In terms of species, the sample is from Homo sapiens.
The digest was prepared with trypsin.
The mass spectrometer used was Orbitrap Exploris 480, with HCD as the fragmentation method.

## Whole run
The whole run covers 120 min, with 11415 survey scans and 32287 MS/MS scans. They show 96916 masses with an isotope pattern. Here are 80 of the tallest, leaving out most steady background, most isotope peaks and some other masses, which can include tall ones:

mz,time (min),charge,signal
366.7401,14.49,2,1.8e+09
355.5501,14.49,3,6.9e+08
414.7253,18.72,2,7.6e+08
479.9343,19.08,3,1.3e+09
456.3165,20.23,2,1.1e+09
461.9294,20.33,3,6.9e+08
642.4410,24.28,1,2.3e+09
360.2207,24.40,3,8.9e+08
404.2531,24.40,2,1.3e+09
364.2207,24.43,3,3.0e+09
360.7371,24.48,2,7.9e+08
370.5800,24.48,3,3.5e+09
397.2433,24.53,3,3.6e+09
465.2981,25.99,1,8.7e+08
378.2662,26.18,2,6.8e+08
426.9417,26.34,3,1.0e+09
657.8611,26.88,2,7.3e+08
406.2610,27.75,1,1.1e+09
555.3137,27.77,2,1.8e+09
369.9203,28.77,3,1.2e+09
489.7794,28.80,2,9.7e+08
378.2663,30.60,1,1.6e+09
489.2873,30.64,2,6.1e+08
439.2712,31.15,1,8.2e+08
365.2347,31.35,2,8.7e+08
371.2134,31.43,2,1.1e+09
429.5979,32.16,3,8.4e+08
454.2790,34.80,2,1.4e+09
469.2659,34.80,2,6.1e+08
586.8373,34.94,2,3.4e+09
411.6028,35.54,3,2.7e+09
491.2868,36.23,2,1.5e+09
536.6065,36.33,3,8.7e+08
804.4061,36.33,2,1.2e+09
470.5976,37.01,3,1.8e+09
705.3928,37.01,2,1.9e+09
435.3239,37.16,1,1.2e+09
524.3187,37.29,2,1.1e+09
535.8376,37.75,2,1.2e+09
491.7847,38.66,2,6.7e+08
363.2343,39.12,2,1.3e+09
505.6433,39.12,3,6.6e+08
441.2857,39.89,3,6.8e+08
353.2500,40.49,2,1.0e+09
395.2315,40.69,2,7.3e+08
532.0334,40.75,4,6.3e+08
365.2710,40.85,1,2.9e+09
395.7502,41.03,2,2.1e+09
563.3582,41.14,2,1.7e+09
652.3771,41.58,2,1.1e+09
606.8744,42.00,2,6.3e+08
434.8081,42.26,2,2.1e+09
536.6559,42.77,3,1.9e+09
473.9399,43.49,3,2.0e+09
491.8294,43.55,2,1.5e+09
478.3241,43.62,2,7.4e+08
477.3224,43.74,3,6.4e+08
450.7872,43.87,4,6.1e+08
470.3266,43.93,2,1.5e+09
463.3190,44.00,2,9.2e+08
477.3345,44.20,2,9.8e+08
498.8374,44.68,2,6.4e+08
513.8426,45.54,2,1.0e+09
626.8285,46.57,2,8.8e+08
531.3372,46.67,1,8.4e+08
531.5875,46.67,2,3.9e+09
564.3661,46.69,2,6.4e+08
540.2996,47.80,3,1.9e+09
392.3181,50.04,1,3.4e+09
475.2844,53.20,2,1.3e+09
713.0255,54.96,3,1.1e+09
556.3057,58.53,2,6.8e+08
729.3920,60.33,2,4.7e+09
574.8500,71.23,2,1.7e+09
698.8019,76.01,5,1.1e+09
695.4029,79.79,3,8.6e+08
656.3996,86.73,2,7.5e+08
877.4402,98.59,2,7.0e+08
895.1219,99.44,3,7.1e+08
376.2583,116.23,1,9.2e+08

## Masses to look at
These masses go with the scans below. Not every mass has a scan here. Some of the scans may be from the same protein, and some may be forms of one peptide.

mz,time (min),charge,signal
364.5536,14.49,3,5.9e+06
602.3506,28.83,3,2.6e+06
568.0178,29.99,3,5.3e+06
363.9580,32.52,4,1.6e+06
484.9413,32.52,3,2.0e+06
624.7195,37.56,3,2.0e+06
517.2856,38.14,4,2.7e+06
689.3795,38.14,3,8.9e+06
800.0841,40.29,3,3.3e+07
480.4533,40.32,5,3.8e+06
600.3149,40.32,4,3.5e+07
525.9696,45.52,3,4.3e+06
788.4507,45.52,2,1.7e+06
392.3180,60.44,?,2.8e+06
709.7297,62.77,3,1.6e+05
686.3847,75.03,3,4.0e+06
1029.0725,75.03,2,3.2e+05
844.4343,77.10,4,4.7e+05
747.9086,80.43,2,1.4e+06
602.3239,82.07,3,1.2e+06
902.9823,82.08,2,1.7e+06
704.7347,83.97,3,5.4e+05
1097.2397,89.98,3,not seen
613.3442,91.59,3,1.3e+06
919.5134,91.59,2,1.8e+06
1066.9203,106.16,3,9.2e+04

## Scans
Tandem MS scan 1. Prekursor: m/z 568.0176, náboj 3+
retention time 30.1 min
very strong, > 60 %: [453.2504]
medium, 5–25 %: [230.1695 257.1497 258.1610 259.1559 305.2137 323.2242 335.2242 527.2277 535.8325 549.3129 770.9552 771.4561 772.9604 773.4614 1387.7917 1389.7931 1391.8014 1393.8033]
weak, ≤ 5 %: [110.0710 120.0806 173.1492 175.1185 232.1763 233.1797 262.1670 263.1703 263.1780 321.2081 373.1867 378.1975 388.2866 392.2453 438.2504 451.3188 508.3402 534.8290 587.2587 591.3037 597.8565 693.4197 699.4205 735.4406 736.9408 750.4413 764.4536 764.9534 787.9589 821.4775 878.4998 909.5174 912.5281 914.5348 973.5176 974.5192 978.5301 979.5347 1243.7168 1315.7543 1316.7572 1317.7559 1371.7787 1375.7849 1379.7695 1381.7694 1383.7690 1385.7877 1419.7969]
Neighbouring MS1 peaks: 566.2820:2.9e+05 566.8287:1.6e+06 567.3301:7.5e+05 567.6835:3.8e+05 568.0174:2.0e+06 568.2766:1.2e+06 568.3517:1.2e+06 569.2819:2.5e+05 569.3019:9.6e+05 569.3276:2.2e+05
Leading candidate: (tmtpro)-SK(tmtpro)GAGGQGK(tmtpro) (confidence 90%)
Fragment ions: 305.21: cleaved tag; 392.25: b1; 451.32: y1; 508.34: y2; 597.86: b7(2+); 693.42: y4; 750.44: y5; 821.48: y6; 878.50: y7

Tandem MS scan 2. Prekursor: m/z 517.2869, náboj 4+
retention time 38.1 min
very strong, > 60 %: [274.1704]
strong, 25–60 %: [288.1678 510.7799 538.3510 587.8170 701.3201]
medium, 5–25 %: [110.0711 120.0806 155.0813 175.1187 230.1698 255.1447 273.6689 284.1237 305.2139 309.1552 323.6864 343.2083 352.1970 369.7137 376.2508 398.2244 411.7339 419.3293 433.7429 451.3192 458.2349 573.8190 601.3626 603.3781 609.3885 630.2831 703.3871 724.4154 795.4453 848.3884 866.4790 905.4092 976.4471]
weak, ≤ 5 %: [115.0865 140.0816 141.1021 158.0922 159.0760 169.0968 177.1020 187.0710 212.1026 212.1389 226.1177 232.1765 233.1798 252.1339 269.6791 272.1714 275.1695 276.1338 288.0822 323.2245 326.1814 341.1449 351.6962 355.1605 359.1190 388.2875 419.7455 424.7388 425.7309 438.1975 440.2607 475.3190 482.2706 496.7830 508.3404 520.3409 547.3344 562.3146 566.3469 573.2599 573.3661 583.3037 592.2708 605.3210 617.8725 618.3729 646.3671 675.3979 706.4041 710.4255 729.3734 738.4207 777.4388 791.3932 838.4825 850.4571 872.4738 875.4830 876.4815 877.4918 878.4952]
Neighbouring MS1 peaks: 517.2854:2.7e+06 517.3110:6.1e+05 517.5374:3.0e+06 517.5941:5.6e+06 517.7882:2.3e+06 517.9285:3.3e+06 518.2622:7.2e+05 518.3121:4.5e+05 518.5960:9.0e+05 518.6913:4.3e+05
Leading candidate: (tmtpro)-APQHGAPGPGPADASK(tmtpro) (confidence 99%)
Fragment ions: 110.07: immonium H; 212.10: int(GPG); 226.12: int(GAP); 252.13: int(PGP); 269.68: y2(2+); 284.12: int(PAD); 305.21: cleaved tag; 309.16: int(PGPG); 341.14: int(GPAD); 355.16: int(PADA); 369.71: b4(2+); 376.25: b1; 398.22: b5(2+); 424.74: b6-18(2+); 433.74: b6(2+); 438.20: int(PGPAD); 451.32: y1; 482.27: b7(2+); 510.78: b8(2+); 520.34: y2-18; 538.35: y2; 573.37: a3; 587.82: b10(2+); 601.36: b3; 609.39: y3; 706.40: y4-18; 710.43: a4; 724.42: y4; 729.37: b13(2+); 738.42: b4; 777.44: b5-18; 795.45: b5; 838.48: a6; 866.48: b6; 875.48: y6-17

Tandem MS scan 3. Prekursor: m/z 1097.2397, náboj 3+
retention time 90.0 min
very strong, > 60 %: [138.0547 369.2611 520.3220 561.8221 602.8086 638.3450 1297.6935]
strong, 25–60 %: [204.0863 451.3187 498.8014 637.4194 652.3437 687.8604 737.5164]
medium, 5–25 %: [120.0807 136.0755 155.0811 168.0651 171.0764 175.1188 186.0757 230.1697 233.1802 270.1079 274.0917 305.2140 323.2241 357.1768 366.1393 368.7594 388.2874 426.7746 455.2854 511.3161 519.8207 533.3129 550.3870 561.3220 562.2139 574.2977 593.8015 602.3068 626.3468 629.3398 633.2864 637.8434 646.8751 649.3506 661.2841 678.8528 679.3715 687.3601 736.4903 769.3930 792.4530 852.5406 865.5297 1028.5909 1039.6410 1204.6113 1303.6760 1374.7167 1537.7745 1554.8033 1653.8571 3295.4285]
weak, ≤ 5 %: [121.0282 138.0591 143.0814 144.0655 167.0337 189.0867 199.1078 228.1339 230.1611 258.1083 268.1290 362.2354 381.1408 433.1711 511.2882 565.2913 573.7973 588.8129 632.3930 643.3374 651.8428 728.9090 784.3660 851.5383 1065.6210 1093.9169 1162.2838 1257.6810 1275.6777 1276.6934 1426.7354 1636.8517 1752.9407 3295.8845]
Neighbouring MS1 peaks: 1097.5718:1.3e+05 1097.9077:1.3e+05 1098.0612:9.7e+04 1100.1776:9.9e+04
Leading candidate: (tmtpro)-K(tmtpro)DGSC(triox)GVAYVVQEPGDYEVSVK(tmtpro) (confidence 90%)
Fragment ions: 136.08: immonium Y; 155.08: int(PG); 228.13: int(VQ); 258.11: int(QE); 270.11: int(PGD); 305.21: cleaved tag; 357.18: int(VQE); 369.26: b1(2+); 426.77: b2(2+); 433.17: int(PGDY); 451.32: y1; 455.29: b3(2+); 498.80: b4(2+); 550.39: y2; 562.21: int(PGDYE); 565.29: b5-18(2+); 574.30: b5(2+); 593.80: b6-18(2+); 602.81: b6(2+); 637.42: y3; 643.34: b7-18(2+); 649.35: y9(2+); 652.34: b7(2+); 661.28: int(PGDYEV); 678.85: b8-18(2+); 687.86: b8(2+); 736.49: y4; 737.52: b1; 769.39: b9(2+); 852.54: b2; 865.53: y5; 1028.59: y6; 1204.61: b6; 1275.68: a7; 1297.69: y9; 1303.68: b7; 1374.72: b8; 1426.74: y10; 1537.77: b9; 1554.80: y11; 1636.85: b10; 1653.86: y12; 1752.94: y13

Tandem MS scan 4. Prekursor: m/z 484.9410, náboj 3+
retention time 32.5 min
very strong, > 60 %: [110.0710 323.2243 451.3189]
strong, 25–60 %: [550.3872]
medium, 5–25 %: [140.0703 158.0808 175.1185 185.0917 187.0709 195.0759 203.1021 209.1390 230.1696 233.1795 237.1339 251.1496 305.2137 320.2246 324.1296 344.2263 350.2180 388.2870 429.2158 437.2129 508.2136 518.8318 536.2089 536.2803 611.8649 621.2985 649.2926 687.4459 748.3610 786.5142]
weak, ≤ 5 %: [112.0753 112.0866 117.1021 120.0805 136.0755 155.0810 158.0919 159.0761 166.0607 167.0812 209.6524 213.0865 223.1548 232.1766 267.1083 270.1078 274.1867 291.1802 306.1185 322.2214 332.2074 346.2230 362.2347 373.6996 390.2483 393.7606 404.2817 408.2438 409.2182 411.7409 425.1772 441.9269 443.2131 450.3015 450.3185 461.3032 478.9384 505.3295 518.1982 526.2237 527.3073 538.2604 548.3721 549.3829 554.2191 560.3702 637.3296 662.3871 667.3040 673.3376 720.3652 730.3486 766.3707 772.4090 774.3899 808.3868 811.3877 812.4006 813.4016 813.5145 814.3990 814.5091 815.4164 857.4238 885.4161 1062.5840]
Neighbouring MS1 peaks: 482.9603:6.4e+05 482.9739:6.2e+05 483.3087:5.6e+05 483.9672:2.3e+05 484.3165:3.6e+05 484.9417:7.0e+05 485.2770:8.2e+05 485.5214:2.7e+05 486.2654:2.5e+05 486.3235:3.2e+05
Leading candidate: ETGEHLVHVK(tmtpro) (confidence 99%)
Fragment ions: 110.07: immonium H; 159.08: int(TG); 187.07: int(GE); 203.10: a2; 209.14: int(VH-28); 213.09: b2-18; 223.15: int(HL-28); 237.13: int(VH); 251.15: int(HL); 267.11: int(EH); 270.11: b3-18; 305.21: cleaved tag; 306.12: int(GEH-18); 324.13: int(GEH); 344.23: y3(2+); 350.22: int(HLV); 393.76: y4(2+); 408.24: y8(3+); 425.18: int(TGEH); 437.21: int(GEHL); 441.93: y9(3+); 443.21: b8-18(2+); 450.30: y5(2+); 451.32: y1; 478.94: prec-18(3+); 518.83: y6(2+); 526.22: a5; 536.21: b5-18; 550.39: y2; 554.22: b5; 611.86: y8(2+); 649.29: b6-18; 662.39: y9(2+); 667.30: b6; 687.45: y3; 748.36: b7-18; 766.37: b7; 786.51: y4; 885.42: b8-18

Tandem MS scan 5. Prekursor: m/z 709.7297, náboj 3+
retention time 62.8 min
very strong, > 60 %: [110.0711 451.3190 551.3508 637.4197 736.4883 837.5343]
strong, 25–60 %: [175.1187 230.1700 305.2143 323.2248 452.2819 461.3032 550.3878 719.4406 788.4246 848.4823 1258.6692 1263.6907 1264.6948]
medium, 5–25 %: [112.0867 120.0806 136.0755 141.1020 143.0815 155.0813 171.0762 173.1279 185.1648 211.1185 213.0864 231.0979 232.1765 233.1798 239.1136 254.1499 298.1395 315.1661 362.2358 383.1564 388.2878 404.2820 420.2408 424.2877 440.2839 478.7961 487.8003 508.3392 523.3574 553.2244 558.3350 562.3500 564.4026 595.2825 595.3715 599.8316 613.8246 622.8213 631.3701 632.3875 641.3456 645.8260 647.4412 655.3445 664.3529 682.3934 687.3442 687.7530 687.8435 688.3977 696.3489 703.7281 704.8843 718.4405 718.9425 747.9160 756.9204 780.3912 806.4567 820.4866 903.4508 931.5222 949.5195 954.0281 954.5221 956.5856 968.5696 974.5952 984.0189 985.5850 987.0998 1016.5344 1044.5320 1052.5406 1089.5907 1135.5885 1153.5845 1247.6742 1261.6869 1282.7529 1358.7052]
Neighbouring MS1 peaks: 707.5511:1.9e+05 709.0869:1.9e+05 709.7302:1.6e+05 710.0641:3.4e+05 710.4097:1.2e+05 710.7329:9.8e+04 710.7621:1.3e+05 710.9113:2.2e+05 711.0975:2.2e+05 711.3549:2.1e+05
Leading candidate: (tmtpro)-FVPAEM(ox)GTHTVSVK(tmtpro) (confidence 99%)
Fragment ions: 110.07: immonium H; 120.08: immonium F; 211.12: int(TH-28); 239.11: int(TH); 298.14: int(PAE); 305.21: cleaved tag; 424.29: a1; 451.32: y1; 452.28: b1; 478.80: y6-18(2+); 487.80: y6(2+); 523.36: a2; 550.39: y2; 551.35: b2; 637.42: y3; 645.83: b9(2+); 687.34: b10-18(2+); 687.84: b10-18(2+) iso1; 688.40: prec-64(3+); 696.35: b10(2+); 703.73: prec-18(3+); 719.44: b4; 736.49: y4; 780.39: b12-18(2+); 820.49: a5; 837.53: y5; 848.48: b5; 931.52: b6-64; 956.59: y6-18; 974.60: y6; 1052.54: b7; 1089.59: b8-64; 1153.58: b8; 1261.69: y9-18

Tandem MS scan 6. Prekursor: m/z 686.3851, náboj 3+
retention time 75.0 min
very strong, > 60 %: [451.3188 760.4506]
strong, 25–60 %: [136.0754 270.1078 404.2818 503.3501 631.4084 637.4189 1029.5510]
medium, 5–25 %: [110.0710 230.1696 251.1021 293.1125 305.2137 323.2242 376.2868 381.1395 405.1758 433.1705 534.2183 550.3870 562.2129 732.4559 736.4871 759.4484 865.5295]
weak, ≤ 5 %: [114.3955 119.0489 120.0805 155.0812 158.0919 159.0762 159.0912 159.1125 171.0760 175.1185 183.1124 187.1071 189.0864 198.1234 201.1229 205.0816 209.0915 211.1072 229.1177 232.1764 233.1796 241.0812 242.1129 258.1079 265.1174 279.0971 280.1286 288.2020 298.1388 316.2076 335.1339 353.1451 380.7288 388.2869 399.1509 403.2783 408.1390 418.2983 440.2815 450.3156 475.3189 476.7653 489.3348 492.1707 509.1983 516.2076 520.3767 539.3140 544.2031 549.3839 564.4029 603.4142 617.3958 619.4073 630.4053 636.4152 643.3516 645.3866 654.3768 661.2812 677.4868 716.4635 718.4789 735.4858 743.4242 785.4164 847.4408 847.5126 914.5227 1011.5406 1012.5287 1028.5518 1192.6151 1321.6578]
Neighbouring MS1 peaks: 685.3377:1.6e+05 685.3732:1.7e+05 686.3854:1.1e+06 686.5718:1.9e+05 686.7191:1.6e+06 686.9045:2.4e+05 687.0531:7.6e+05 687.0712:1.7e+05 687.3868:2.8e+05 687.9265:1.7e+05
Against scan 3, the neutral mass is about 1232.56 Da lighter. Shared peaks include scan 3's y1, y2, y3, y4 and y5. Moved by the same mass: scan 3's b10 to 404.28 (b1 here).
Leading candidate: (tmtpro)-VVQEPGDYEVSVK(tmtpro) (confidence 99%)
Fragment ions: 136.08: immonium Y; 155.08: int(PG); 159.11: int(VS-28); 187.11: int(VS); 201.12: int(EV-28); 211.11: int(EV-18); 229.12: int(EV); 251.10: int(DY-28); 258.11: int(QE); 265.12: int(YE-28); 270.11: int(PGD); 279.10: int(DY); 293.11: int(YE); 305.21: cleaved tag; 376.29: a1; 399.15: int(EPGD); 404.28: b1; 408.14: int(DYE); 433.17: int(PGDY); 451.32: y1; 503.35: b2; 550.39: y2; 562.21: int(PGDYE); 603.41: a3; 619.41: y3-18; 631.41: b3; 637.42: y3; 661.28: int(PGDYEV); 718.48: y4-18; 732.46: a4; 736.49: y4; 743.42: b4-17; 760.45: b4; 847.51: y5-18; 865.53: y5; 914.52: b6; 1011.54: b7-18; 1012.53: b7-17; 1029.55: b7; 1192.62: b8; 1321.66: b9

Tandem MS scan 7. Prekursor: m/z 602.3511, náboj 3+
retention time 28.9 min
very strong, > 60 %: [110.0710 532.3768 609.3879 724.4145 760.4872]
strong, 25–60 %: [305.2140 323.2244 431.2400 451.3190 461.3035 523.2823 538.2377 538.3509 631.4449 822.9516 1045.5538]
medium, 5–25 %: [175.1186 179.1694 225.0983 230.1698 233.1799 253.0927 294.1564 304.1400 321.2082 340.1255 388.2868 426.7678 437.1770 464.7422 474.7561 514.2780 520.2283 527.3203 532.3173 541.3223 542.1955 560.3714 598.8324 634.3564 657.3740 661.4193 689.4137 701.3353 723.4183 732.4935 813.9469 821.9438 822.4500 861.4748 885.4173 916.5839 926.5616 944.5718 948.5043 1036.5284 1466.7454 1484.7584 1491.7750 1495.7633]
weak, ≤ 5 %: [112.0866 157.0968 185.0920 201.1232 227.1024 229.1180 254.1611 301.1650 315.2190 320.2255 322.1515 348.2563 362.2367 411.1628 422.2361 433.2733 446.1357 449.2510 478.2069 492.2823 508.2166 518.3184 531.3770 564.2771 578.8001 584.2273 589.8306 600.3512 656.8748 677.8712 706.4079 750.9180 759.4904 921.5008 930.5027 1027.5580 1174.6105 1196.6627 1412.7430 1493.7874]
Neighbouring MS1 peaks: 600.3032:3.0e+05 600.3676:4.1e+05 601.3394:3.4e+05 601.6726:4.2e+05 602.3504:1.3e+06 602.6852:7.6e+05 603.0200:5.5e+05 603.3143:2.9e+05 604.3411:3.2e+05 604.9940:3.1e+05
Leading candidate: VK(tmtpro)VEPSHDASK(tmtpro) (confidence 99%)
Fragment ions: 110.07: immonium H; 157.10: int(PS-28); 185.09: int(PS); 201.12: int(VE-28); 225.10: int(SH); 227.10: int(EP); 229.12: int(VE); 253.09: int(HD); 304.14: int(PSH-18); 305.21: cleaved tag; 322.15: int(PSH); 340.13: int(SHD); 411.16: int(SHDA); 422.24: y5-18(2+); 431.24: y5(2+); 437.18: int(PSHD); 451.32: y1; 474.76: y6(2+); 508.22: int(PSHDA); 514.28: y7-18(2+); 523.28: y7(2+); 532.32: b7-18(2+); 532.38: b2; 538.35: y2; 541.32: b7(2+); 578.80: y8-18(2+); 589.83: b8-18(2+); 598.83: b8(2+); 609.39: y3; 631.44: b3; 634.36: b9(2+); 661.42: int(K(tmtpro)VE); 677.87: b10(2+); 706.41: y4-18; 724.41: y4; 732.49: a4; 760.49: b4; 861.47: y5; 926.56: b6-18; 930.50: y6-18; 944.57: b6; 948.50: y6; 1045.55: y7; 1174.61: y8; 1196.66: b8

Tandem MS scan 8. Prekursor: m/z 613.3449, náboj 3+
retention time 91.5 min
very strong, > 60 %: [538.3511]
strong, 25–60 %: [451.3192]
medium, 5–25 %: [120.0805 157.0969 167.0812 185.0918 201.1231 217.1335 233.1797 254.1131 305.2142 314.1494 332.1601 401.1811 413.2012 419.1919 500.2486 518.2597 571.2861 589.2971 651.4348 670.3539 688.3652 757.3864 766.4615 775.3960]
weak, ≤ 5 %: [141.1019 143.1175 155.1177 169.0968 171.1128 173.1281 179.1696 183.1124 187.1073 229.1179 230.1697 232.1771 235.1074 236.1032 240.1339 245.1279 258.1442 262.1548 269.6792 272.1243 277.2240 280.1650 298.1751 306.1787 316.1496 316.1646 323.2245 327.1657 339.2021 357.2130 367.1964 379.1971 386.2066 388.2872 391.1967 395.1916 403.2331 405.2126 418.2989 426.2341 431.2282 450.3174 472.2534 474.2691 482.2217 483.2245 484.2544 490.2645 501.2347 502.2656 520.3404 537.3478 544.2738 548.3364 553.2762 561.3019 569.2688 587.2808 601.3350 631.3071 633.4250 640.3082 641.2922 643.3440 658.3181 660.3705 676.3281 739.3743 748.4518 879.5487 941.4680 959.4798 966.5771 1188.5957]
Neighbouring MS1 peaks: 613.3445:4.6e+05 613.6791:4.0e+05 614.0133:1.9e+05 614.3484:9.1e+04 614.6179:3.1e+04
Leading candidate: SPFSVAVSPSLDLSK(tmtpro) (confidence 99%)
Fragment ions: 120.08: immonium F; 143.12: int(VA-28); 157.10: a2; 167.08: b2-18; 169.10: int(SV-18); 171.11: int(VA); 173.13: int(SL-28); 183.11: int(SL-18); 185.09: b2; 187.11: int(SV); 201.12: int(SL); 217.13: int(PF-28); 229.12: int(LD); 235.11: int(FS); 240.13: int(SVA-18); 245.13: int(PF); 254.11: int(SPS-18); 258.14: int(SVA); 269.68: y2(2+); 272.12: int(SPS); 280.17: int(PSL-18); 298.18: int(PSL); 305.21: cleaved tag; 314.15: b3-18; 316.15: int(SLD); 332.16: b3; 357.21: int(SVAV); 391.20: a4; 401.18: b4-18; 405.21: int(FSVA); 413.20: int(PSLD); 419.19: b4; 431.23: int(PFSV); 451.32: y1; 490.26: a5; 500.25: b5-18; 502.27: int(PFSVA); 518.26: b5; 520.34: y2-18; 538.35: y2; 561.30: a6; 571.29: b6-18; 589.30: b6; 601.34: int(PFSVAV); 633.43: y3-18; 651.43: y3; 660.37: a7; 670.35: b7-18; 688.37: b7; 748.45: y4-18; 757.39: b8-18; 766.46: y4; 775.40: b8; 879.55: y5; 941.47: b10-18; 959.48: b10; 966.58: y6

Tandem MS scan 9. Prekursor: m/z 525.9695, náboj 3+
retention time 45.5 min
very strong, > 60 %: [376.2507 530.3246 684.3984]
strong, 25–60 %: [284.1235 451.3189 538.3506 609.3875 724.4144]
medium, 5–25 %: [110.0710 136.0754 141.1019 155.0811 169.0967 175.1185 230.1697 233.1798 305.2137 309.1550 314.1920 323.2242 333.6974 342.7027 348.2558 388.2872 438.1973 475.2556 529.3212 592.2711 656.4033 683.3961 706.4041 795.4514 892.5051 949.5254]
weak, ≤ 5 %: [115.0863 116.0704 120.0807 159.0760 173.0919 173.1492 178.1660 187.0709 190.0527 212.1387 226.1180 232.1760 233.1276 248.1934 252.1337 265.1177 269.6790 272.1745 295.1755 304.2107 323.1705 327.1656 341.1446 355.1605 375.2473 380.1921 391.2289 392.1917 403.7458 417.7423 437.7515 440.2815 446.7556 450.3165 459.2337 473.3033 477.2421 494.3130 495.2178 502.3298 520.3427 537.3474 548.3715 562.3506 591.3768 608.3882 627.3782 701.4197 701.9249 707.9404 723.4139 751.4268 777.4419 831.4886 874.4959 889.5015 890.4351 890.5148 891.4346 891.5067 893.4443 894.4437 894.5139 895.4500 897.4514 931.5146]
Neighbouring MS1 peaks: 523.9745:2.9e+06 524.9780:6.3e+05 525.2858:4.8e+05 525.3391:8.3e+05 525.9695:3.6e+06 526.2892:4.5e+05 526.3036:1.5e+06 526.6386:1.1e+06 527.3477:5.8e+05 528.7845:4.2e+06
Relative to scan 2, this peptide measures about 490.23 Da lighter. Shared peaks include scan 2's b1, y1, y2, y2(2+), y3 and y4.
Leading candidate: (tmtpro)-APGPGPADASK(tmtpro) (confidence 99%)
Fragment ions: 141.10: int(PA-28); 155.08: int(PG); 159.08: int(AS); 169.10: int(PA); 187.07: int(AD); 226.12: int(GPA); 252.13: int(PGP); 269.68: y2(2+); 284.12: int(PAD); 305.21: cleaved tag; 309.16: int(PGPG); 323.17: int(PGPA); 341.14: int(GPAD); 348.26: a1; 355.16: int(PADA); 376.25: b1; 437.75: y6-18(2+); 438.20: int(PGPAD); 446.76: y6(2+); 451.32: y1; 473.30: b2; 477.24: int(PGPGPA); 502.33: a3; 520.34: y2-18; 530.32: b3; 538.35: y2; 591.38: y3-18; 609.39: y3; 627.38: b4; 656.40: a5; 684.40: b5; 706.40: y4-18; 724.41: y4; 777.44: y5-18; 795.45: y5; 874.50: y6-18; 892.51: y6; 931.51: y7-18; 949.53: y7

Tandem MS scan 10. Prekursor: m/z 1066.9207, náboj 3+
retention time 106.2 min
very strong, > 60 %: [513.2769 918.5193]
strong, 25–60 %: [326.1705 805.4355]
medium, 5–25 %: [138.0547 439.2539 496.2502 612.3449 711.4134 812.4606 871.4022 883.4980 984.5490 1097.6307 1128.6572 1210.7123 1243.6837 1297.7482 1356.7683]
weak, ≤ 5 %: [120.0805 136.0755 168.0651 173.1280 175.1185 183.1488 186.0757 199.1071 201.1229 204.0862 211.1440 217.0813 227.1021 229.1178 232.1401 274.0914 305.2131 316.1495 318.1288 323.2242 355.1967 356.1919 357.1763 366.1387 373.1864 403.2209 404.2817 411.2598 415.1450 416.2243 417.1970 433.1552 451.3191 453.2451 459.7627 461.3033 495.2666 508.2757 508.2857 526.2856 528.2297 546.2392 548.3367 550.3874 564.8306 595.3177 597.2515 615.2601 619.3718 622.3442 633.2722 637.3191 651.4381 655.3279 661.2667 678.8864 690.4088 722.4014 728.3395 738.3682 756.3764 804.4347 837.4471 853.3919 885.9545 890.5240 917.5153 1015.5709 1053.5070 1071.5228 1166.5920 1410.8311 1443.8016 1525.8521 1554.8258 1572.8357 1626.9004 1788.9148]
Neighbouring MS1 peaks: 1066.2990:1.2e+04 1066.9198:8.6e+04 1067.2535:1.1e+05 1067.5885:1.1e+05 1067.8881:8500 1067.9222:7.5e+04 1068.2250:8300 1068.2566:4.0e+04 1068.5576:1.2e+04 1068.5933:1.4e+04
Leading candidate: (tmtpro)-VGSAADIPIN(deam)ISETDLSLLTATVVPPSGR (confidence 99%)
Fragment ions: 173.13: int(IS-28); 175.12: y1; 183.15: int(IP-28); 201.12: int(IS); 211.14: int(IP); 217.08: int(SE); 229.12: int(DI); 232.14: y2; 305.21: cleaved tag; 316.15: int(N(deam)IS); 318.13: int(SET); 326.17: int(DIP); 404.28: b1; 416.22: y4; 417.20: int(TDLS); 433.16: int(SETD); 439.25: int(DIPI); 461.30: b2; 495.27: y5-18; 496.25: y5-17; 513.28: y5; 526.29: int(PIN(deam)IS); 548.34: b3; 595.32: y6-17; 612.34: y6; 619.37: b4; 655.33: int(PIN(deam)ISE); 690.41: b5; 711.41: y7; 805.44: b6; 812.46: y8; 883.50: y9; 890.52: a7; 918.52: b7; 984.55: y10; 1015.57: b8; 1097.63: y11; 1128.66: b9; 1210.71: y12; 1243.68: b10; 1297.75: y13; 1356.77: b11; 1410.83: y14; 1443.80: b12; 1525.85: y15; 1554.83: b13-18; 1572.84: b13; 1626.90: y16; 1788.91: b15

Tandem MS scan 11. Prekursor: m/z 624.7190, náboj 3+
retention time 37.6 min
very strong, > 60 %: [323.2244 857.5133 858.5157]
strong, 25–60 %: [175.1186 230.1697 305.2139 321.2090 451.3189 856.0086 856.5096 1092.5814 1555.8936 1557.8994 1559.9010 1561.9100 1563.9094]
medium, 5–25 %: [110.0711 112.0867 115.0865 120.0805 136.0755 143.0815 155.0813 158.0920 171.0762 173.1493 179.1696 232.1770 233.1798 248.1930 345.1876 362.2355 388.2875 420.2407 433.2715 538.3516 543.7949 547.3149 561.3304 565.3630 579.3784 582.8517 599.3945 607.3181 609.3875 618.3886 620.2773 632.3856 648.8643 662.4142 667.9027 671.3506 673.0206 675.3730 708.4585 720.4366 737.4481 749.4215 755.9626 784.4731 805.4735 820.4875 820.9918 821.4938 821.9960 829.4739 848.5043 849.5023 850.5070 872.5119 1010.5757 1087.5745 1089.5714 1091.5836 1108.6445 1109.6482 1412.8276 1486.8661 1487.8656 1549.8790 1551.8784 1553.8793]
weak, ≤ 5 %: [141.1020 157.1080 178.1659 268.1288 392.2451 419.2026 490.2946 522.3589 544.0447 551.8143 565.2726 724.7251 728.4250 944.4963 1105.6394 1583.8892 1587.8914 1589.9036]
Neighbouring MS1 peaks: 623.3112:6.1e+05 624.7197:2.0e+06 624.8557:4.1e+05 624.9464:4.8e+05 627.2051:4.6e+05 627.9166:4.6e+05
Leading candidate: (tmtpro)-GAGGQGK(tmtpro)VASK(tmtpro) (confidence 90%)
Fragment ions: 305.21: cleaved tag; 362.24: b1; 433.27: b2; 451.32: y1; 490.29: b3; 538.35: y2; 547.31: b4; 582.85: b7(2+); 599.39: y6(2+); 609.39: y3; 632.39: b8(2+); 667.90: b9(2+); 675.37: b5; 708.46: y4; 720.44: y9(2+); 755.96: y10(2+)

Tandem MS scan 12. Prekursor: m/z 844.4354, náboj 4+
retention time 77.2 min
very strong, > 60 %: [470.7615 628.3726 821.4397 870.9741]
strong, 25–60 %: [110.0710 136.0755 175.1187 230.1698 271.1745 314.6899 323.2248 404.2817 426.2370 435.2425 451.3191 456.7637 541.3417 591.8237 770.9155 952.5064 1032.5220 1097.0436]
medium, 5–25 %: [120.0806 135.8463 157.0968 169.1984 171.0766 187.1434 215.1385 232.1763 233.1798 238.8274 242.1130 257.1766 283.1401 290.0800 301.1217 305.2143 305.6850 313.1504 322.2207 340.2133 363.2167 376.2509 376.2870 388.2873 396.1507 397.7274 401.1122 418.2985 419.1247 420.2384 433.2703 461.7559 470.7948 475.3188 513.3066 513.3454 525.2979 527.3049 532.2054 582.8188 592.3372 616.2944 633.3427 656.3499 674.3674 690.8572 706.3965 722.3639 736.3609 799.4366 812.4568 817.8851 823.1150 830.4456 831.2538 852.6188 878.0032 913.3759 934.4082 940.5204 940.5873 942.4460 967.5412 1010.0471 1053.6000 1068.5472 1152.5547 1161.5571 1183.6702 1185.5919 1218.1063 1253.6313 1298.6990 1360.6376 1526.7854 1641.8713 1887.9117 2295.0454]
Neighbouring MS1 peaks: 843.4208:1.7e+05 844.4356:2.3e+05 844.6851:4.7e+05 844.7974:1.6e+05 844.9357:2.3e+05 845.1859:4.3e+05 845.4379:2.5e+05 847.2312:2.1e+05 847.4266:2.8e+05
Leading candidate: (tmtpro)-VHSPSGALEEC(cam)YVTEIDQDK(tmtpro)YAVR (confidence 99%)
Fragment ions: 110.07: immonium H; 136.08: immonium Y; 175.12: y1; 242.11: int(PSG); 271.17: b2(2+); 290.08: int(EC(cam)); 305.21: cleaved tag; 305.69: b3-18(2+); 313.15: int(PSGA); 314.69: b3(2+); 363.22: b4(2+); 376.29: a1; 397.73: b5-18(2+); 401.11: int(EEC(cam)-18); 404.28: b1; 419.12: int(EEC(cam)); 426.24: b6-18(2+); 435.24: b6(2+); 461.76: b7-18(2+); 470.76: b7(2+); 470.79: y5(2+); 513.35: a2; 527.30: b8(2+); 532.21: int(LEEC(cam)); 541.34: b2; 582.82: b9-18(2+); 591.82: b9(2+); 592.34: y7(2+); 628.37: b3; 656.35: b10(2+); 706.40: y9(2+); 736.36: b11(2+); 770.92: y10(2+); 812.46: b5; 817.89: b12(2+); 821.44: y11(2+); 870.97: y12(2+); 940.52: b7; 940.59: y5; 952.51: y13(2+); 1032.52: y14(2+); 1053.60: b8; 1097.04: y15(2+); 1152.55: y16-18(2+); 1161.56: y16(2+); 1183.67: y7; 1218.11: y17(2+); 1253.63: y18(2+); 1298.70: y8; 1641.87: y11

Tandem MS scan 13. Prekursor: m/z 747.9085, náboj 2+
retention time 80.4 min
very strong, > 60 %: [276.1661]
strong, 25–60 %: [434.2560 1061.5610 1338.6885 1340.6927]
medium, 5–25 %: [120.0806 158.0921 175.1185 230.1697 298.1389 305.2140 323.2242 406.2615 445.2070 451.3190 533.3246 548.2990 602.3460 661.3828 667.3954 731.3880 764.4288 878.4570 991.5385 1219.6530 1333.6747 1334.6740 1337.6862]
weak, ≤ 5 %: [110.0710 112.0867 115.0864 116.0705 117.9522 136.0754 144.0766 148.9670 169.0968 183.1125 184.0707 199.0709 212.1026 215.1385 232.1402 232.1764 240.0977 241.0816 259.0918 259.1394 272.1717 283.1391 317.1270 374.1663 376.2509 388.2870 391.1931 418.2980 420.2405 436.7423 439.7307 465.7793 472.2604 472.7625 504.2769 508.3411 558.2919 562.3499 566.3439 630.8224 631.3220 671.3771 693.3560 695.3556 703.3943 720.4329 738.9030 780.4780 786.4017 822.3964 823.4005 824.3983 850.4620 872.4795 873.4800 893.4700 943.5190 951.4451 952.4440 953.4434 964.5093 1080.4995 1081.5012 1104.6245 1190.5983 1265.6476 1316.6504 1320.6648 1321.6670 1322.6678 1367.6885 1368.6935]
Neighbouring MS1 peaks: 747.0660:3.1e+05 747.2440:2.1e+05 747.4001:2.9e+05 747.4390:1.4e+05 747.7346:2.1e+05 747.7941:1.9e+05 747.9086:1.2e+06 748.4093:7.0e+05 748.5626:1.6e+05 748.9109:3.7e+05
Leading candidate: (tmtpro)-EPAEFIIDTR (confidence 99%)
Fragment ions: 112.09: immonium R-17; 120.08: immonium F; 158.09: y1-17; 169.10: int(PA); 175.12: y1; 259.14: y2-17; 276.17: y2; 298.14: int(PAE); 305.21: cleaved tag; 374.17: y3-17; 391.19: y3; 406.26: a1; 434.26: b1; 445.21: int(PAEF); 504.28: y4; 558.29: int(PAEFI); 602.35: b3; 671.38: int(PAEFII); 703.39: a4; 731.39: b4; 738.90: prec-18(2+); 764.43: y6; 850.46: a5; 878.46: b5; 893.47: y7; 964.51: y8; 991.54: b6; 1061.56: y9; 1104.62: b7; 1219.65: b8

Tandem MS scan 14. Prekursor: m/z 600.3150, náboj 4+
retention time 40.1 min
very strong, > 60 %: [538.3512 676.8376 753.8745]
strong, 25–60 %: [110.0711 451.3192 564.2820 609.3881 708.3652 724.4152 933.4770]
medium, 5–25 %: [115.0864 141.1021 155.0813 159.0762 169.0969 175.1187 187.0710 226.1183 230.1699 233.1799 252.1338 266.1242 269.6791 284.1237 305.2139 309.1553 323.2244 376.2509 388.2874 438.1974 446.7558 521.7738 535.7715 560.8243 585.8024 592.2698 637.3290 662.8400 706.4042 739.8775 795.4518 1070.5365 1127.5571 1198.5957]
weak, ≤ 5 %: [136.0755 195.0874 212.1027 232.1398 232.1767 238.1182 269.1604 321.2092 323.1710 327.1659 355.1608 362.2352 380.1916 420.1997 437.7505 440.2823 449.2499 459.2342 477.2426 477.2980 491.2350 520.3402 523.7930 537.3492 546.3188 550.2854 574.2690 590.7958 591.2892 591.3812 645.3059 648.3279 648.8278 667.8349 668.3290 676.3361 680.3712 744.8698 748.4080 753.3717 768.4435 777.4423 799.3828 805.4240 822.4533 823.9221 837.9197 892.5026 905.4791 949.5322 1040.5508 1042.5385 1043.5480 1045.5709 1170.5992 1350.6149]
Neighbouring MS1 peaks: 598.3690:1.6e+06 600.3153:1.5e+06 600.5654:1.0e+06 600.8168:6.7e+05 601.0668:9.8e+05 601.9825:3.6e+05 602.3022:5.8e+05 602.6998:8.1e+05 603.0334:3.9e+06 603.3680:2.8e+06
Relative to scan 2, the neutral mass is about 332.11 Da heavier. Shared peaks include scan 2's b1, y1, y2, y2(2+), y3 and y4. Moved by the same mass, divided by the ion's charge: that scan's b3 to 933.48 (b6 here), b4 to 1070.54 (b7 here), b4(2+) to 535.77 (b7(2+) here), b5 to 1127.56 (b8 here), b5(2+) to 564.28 (b8(2+) here).
Leading candidate: (tmtpro)-ATC(cam)APQHGAPGPGPADASK(tmtpro) (confidence 99%)
Fragment ions: 110.07: immonium H; 141.10: int(AP-28); 155.08: int(PG); 159.08: int(AS); 169.10: int(AP); 187.07: int(AD); 195.09: int(HG); 212.10: int(GPG); 226.12: int(PQ); 252.13: int(PGP); 266.12: int(QH); 269.68: y2(2+); 284.12: int(PAD); 305.21: cleaved tag; 309.16: int(PGPG); 323.17: int(APGP); 355.16: int(PADA); 376.25: b1; 420.20: int(PQHG); 437.75: y6-18(2+); 438.20: int(PGPAD); 446.76: y6(2+); 451.32: y1; 477.24: int(PGPGPA); 477.30: b2; 491.24: int(PQHGA); 520.34: y2-18; 523.79: y8(2+); 535.77: b7(2+); 538.35: y2; 564.28: b8(2+); 590.80: b9-18(2+); 591.29: b9-17(2+); 591.38: y3-18; 609.39: y3; 637.33: b3; 648.33: b10(2+); 648.83: b10(2+) iso1; 667.83: b11-18(2+); 668.33: b11-17(2+); 676.84: b11(2+); 680.37: a4; 706.40: y4-18; 708.37: b4; 724.42: y4; 744.87: b13-18(2+); 753.87: b13(2+); 777.44: y5-18; 795.45: y5; 805.42: b5; 837.92: b15(2+); 892.50: y6; 905.48: a6; 933.48: b6; 949.53: y7; 1042.54: a7; 1043.55: a7 iso1; 1070.54: b7; 1127.56: b8; 1170.60: a9; 1198.60: b9

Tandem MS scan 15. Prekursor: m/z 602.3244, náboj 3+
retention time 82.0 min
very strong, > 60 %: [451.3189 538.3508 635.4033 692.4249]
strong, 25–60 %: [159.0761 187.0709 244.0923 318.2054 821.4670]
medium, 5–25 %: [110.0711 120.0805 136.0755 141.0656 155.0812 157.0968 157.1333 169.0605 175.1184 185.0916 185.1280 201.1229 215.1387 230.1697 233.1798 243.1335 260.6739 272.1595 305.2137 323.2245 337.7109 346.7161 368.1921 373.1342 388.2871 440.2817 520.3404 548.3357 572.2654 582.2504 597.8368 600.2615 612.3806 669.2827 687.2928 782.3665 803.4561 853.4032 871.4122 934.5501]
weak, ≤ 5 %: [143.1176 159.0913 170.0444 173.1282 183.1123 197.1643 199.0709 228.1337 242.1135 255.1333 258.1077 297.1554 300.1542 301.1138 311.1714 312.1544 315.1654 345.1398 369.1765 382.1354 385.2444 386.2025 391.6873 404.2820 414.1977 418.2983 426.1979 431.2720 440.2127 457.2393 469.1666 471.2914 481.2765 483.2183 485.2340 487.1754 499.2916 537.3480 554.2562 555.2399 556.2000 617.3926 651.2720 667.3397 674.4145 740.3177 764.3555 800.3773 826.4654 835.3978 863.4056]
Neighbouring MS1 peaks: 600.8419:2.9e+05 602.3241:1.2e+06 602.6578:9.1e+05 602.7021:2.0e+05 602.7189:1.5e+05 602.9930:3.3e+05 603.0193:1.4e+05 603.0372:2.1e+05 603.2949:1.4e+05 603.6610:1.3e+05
Leading candidate: DAGEGGLSLAIEGPSK(tmtpro) (confidence 99%)
Fragment ions: 155.08: int(GP); 157.10: int(PS-28); 157.13: int(LA-28); 159.08: a2; 169.06: b2-18; 173.13: int(LS-28); 183.11: int(LS-18); 185.09: int(PS); 185.13: int(LA); 187.07: b2; 201.12: int(LS); 215.14: int(IE-28); 228.13: int(GGL); 242.11: int(GPS); 243.13: int(IE); 244.09: b3; 258.11: int(AGE); 260.67: y2-18(2+); 272.16: int(SLA); 300.15: int(IEG); 301.11: int(GEGG); 305.21: cleaved tag; 315.17: int(GGLS); 318.21: y3(2+); 337.71: y4-18(2+); 345.14: a4; 346.72: y4(2+); 373.13: b4; 385.24: int(LSLA); 451.32: y1; 469.17: b6-18; 487.18: b6; 520.34: y2-18; 538.35: y2; 572.27: a7; 582.25: b7-18; 600.26: b7; 617.39: y3-18; 635.40: y3; 669.28: b8-18; 674.41: y4-18; 687.29: b8; 692.42: y4; 782.37: b9-18; 800.38: b9; 803.46: y5-18; 821.47: y5; 853.40: b10-18; 871.41: b10; 934.55: y6

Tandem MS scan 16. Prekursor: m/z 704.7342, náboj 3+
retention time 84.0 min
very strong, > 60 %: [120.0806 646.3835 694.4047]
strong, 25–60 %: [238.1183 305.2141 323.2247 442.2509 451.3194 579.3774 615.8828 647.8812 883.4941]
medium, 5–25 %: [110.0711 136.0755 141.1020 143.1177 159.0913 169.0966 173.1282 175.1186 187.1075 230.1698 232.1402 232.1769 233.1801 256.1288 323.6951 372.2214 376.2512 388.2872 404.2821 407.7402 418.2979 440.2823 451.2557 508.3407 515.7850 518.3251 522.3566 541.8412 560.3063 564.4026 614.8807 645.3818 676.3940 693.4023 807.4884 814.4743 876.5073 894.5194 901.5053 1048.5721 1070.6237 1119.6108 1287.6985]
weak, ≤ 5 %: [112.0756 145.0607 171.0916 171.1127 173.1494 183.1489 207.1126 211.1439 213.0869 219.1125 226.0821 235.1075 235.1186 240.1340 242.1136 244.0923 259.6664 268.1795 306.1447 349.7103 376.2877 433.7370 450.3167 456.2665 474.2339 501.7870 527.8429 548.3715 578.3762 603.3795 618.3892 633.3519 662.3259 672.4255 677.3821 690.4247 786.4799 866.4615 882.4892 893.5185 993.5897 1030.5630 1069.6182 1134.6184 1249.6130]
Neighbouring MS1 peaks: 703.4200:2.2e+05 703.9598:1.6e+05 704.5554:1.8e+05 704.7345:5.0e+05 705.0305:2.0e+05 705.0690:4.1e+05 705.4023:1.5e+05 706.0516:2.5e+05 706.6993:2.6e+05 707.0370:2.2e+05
Leading candidate: (tmtpro)-VNQPASFAVSLN(deam)GAK(tmtpro) (confidence 99%)
Fragment ions: 120.08: immonium F; 141.10: int(PA-28); 143.12: int(AV-28); 169.10: int(PA); 171.11: int(AV); 187.11: int(VS); 207.11: int(SF-28); 219.11: int(FA); 235.11: int(SF); 238.12: int(PAS-18); 244.09: int(N(deam)GA); 256.13: int(PAS); 305.21: cleaved tag; 306.14: int(ASF); 376.29: a1; 404.28: b1; 451.32: y1; 474.23: int(PASFA); 518.33: b2; 522.36: y2; 579.38: y3; 618.39: a3; 646.38: b3; 676.39: y4-18; 677.38: y4-17; 694.40: y4; 786.48: a5; 807.49: y5; 814.47: b5; 876.51: y6-18; 883.49: b6-18; 894.52: y6; 901.51: b6; 993.59: y7; 1030.56: b7-18; 1048.57: b7; 1119.61: b8; 1287.70: b10-18

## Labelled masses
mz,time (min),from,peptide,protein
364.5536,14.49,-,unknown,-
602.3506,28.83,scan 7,VK(tmtpro)VEPSHDASK(tmtpro),FLNA
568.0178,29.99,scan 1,(tmtpro)-SK(tmtpro)GAGGQGK(tmtpro),FLNA
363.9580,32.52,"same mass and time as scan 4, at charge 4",ETGEHLVHVK(tmtpro),FLNA
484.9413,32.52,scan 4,ETGEHLVHVK(tmtpro),FLNA
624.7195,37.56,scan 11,(tmtpro)-GAGGQGK(tmtpro)VASK(tmtpro),FLNA
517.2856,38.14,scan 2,(tmtpro)-APQHGAPGPGPADASK(tmtpro),FLNA
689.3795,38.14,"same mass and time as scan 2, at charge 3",(tmtpro)-APQHGAPGPGPADASK(tmtpro),FLNA
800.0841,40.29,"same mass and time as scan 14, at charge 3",(tmtpro)-ATC(cam)APQHGAPGPGPADASK(tmtpro),FLNA
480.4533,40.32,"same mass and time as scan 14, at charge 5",(tmtpro)-ATC(cam)APQHGAPGPGPADASK(tmtpro),FLNA
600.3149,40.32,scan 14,(tmtpro)-ATC(cam)APQHGAPGPGPADASK(tmtpro),FLNA
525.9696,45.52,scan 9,(tmtpro)-APGPGPADASK(tmtpro),FLNA
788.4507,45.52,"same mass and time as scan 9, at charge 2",(tmtpro)-APGPGPADASK(tmtpro),FLNA
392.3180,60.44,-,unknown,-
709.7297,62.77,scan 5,(tmtpro)-FVPAEM(ox)GTHTVSVK(tmtpro),FLNA
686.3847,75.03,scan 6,(tmtpro)-VVQEPGDYEVSVK(tmtpro),FLNA
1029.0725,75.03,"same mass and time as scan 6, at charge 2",(tmtpro)-VVQEPGDYEVSVK(tmtpro),FLNA
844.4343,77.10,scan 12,(tmtpro)-VHSPSGALEEC(cam)YVTEIDQDK(tmtpro)YAVR,FLNA
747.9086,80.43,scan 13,(tmtpro)-EPAEFIIDTR,FLNA
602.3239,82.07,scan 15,DAGEGGLSLAIEGPSK(tmtpro),FLNA
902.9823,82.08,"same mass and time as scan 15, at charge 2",DAGEGGLSLAIEGPSK(tmtpro),FLNA
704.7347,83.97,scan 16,(tmtpro)-VNQPASFAVSLN(deam)GAK(tmtpro),FLNA
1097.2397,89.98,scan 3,(tmtpro)-K(tmtpro)DGSC(triox)GVAYVVQEPGDYEVSVK(tmtpro),FLNA
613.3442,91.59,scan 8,SPFSVAVSPSLDLSK(tmtpro),FLNA
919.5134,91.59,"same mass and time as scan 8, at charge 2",SPFSVAVSPSLDLSK(tmtpro),FLNA
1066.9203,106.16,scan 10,(tmtpro)-VGSAADIPIN(deam)ISETDLSLLTATVVPPSGR,FLNA

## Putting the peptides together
- Scans 1, 2, 3, 4, 5, 6, 7, 8, 9, 10, 11, 12, 13, 14, 15 and 16: 16 peptides of Filamin-A (FLNA, P21333). These scans cover residues 864-874, 959-973, 995-1007, 1892-1907, 1965-1993, 2015-2024, 2064-2073, 2202-2215, 2289-2310, 2347-2361, 2368-2391 and 2541-2559 of its 2647 residues.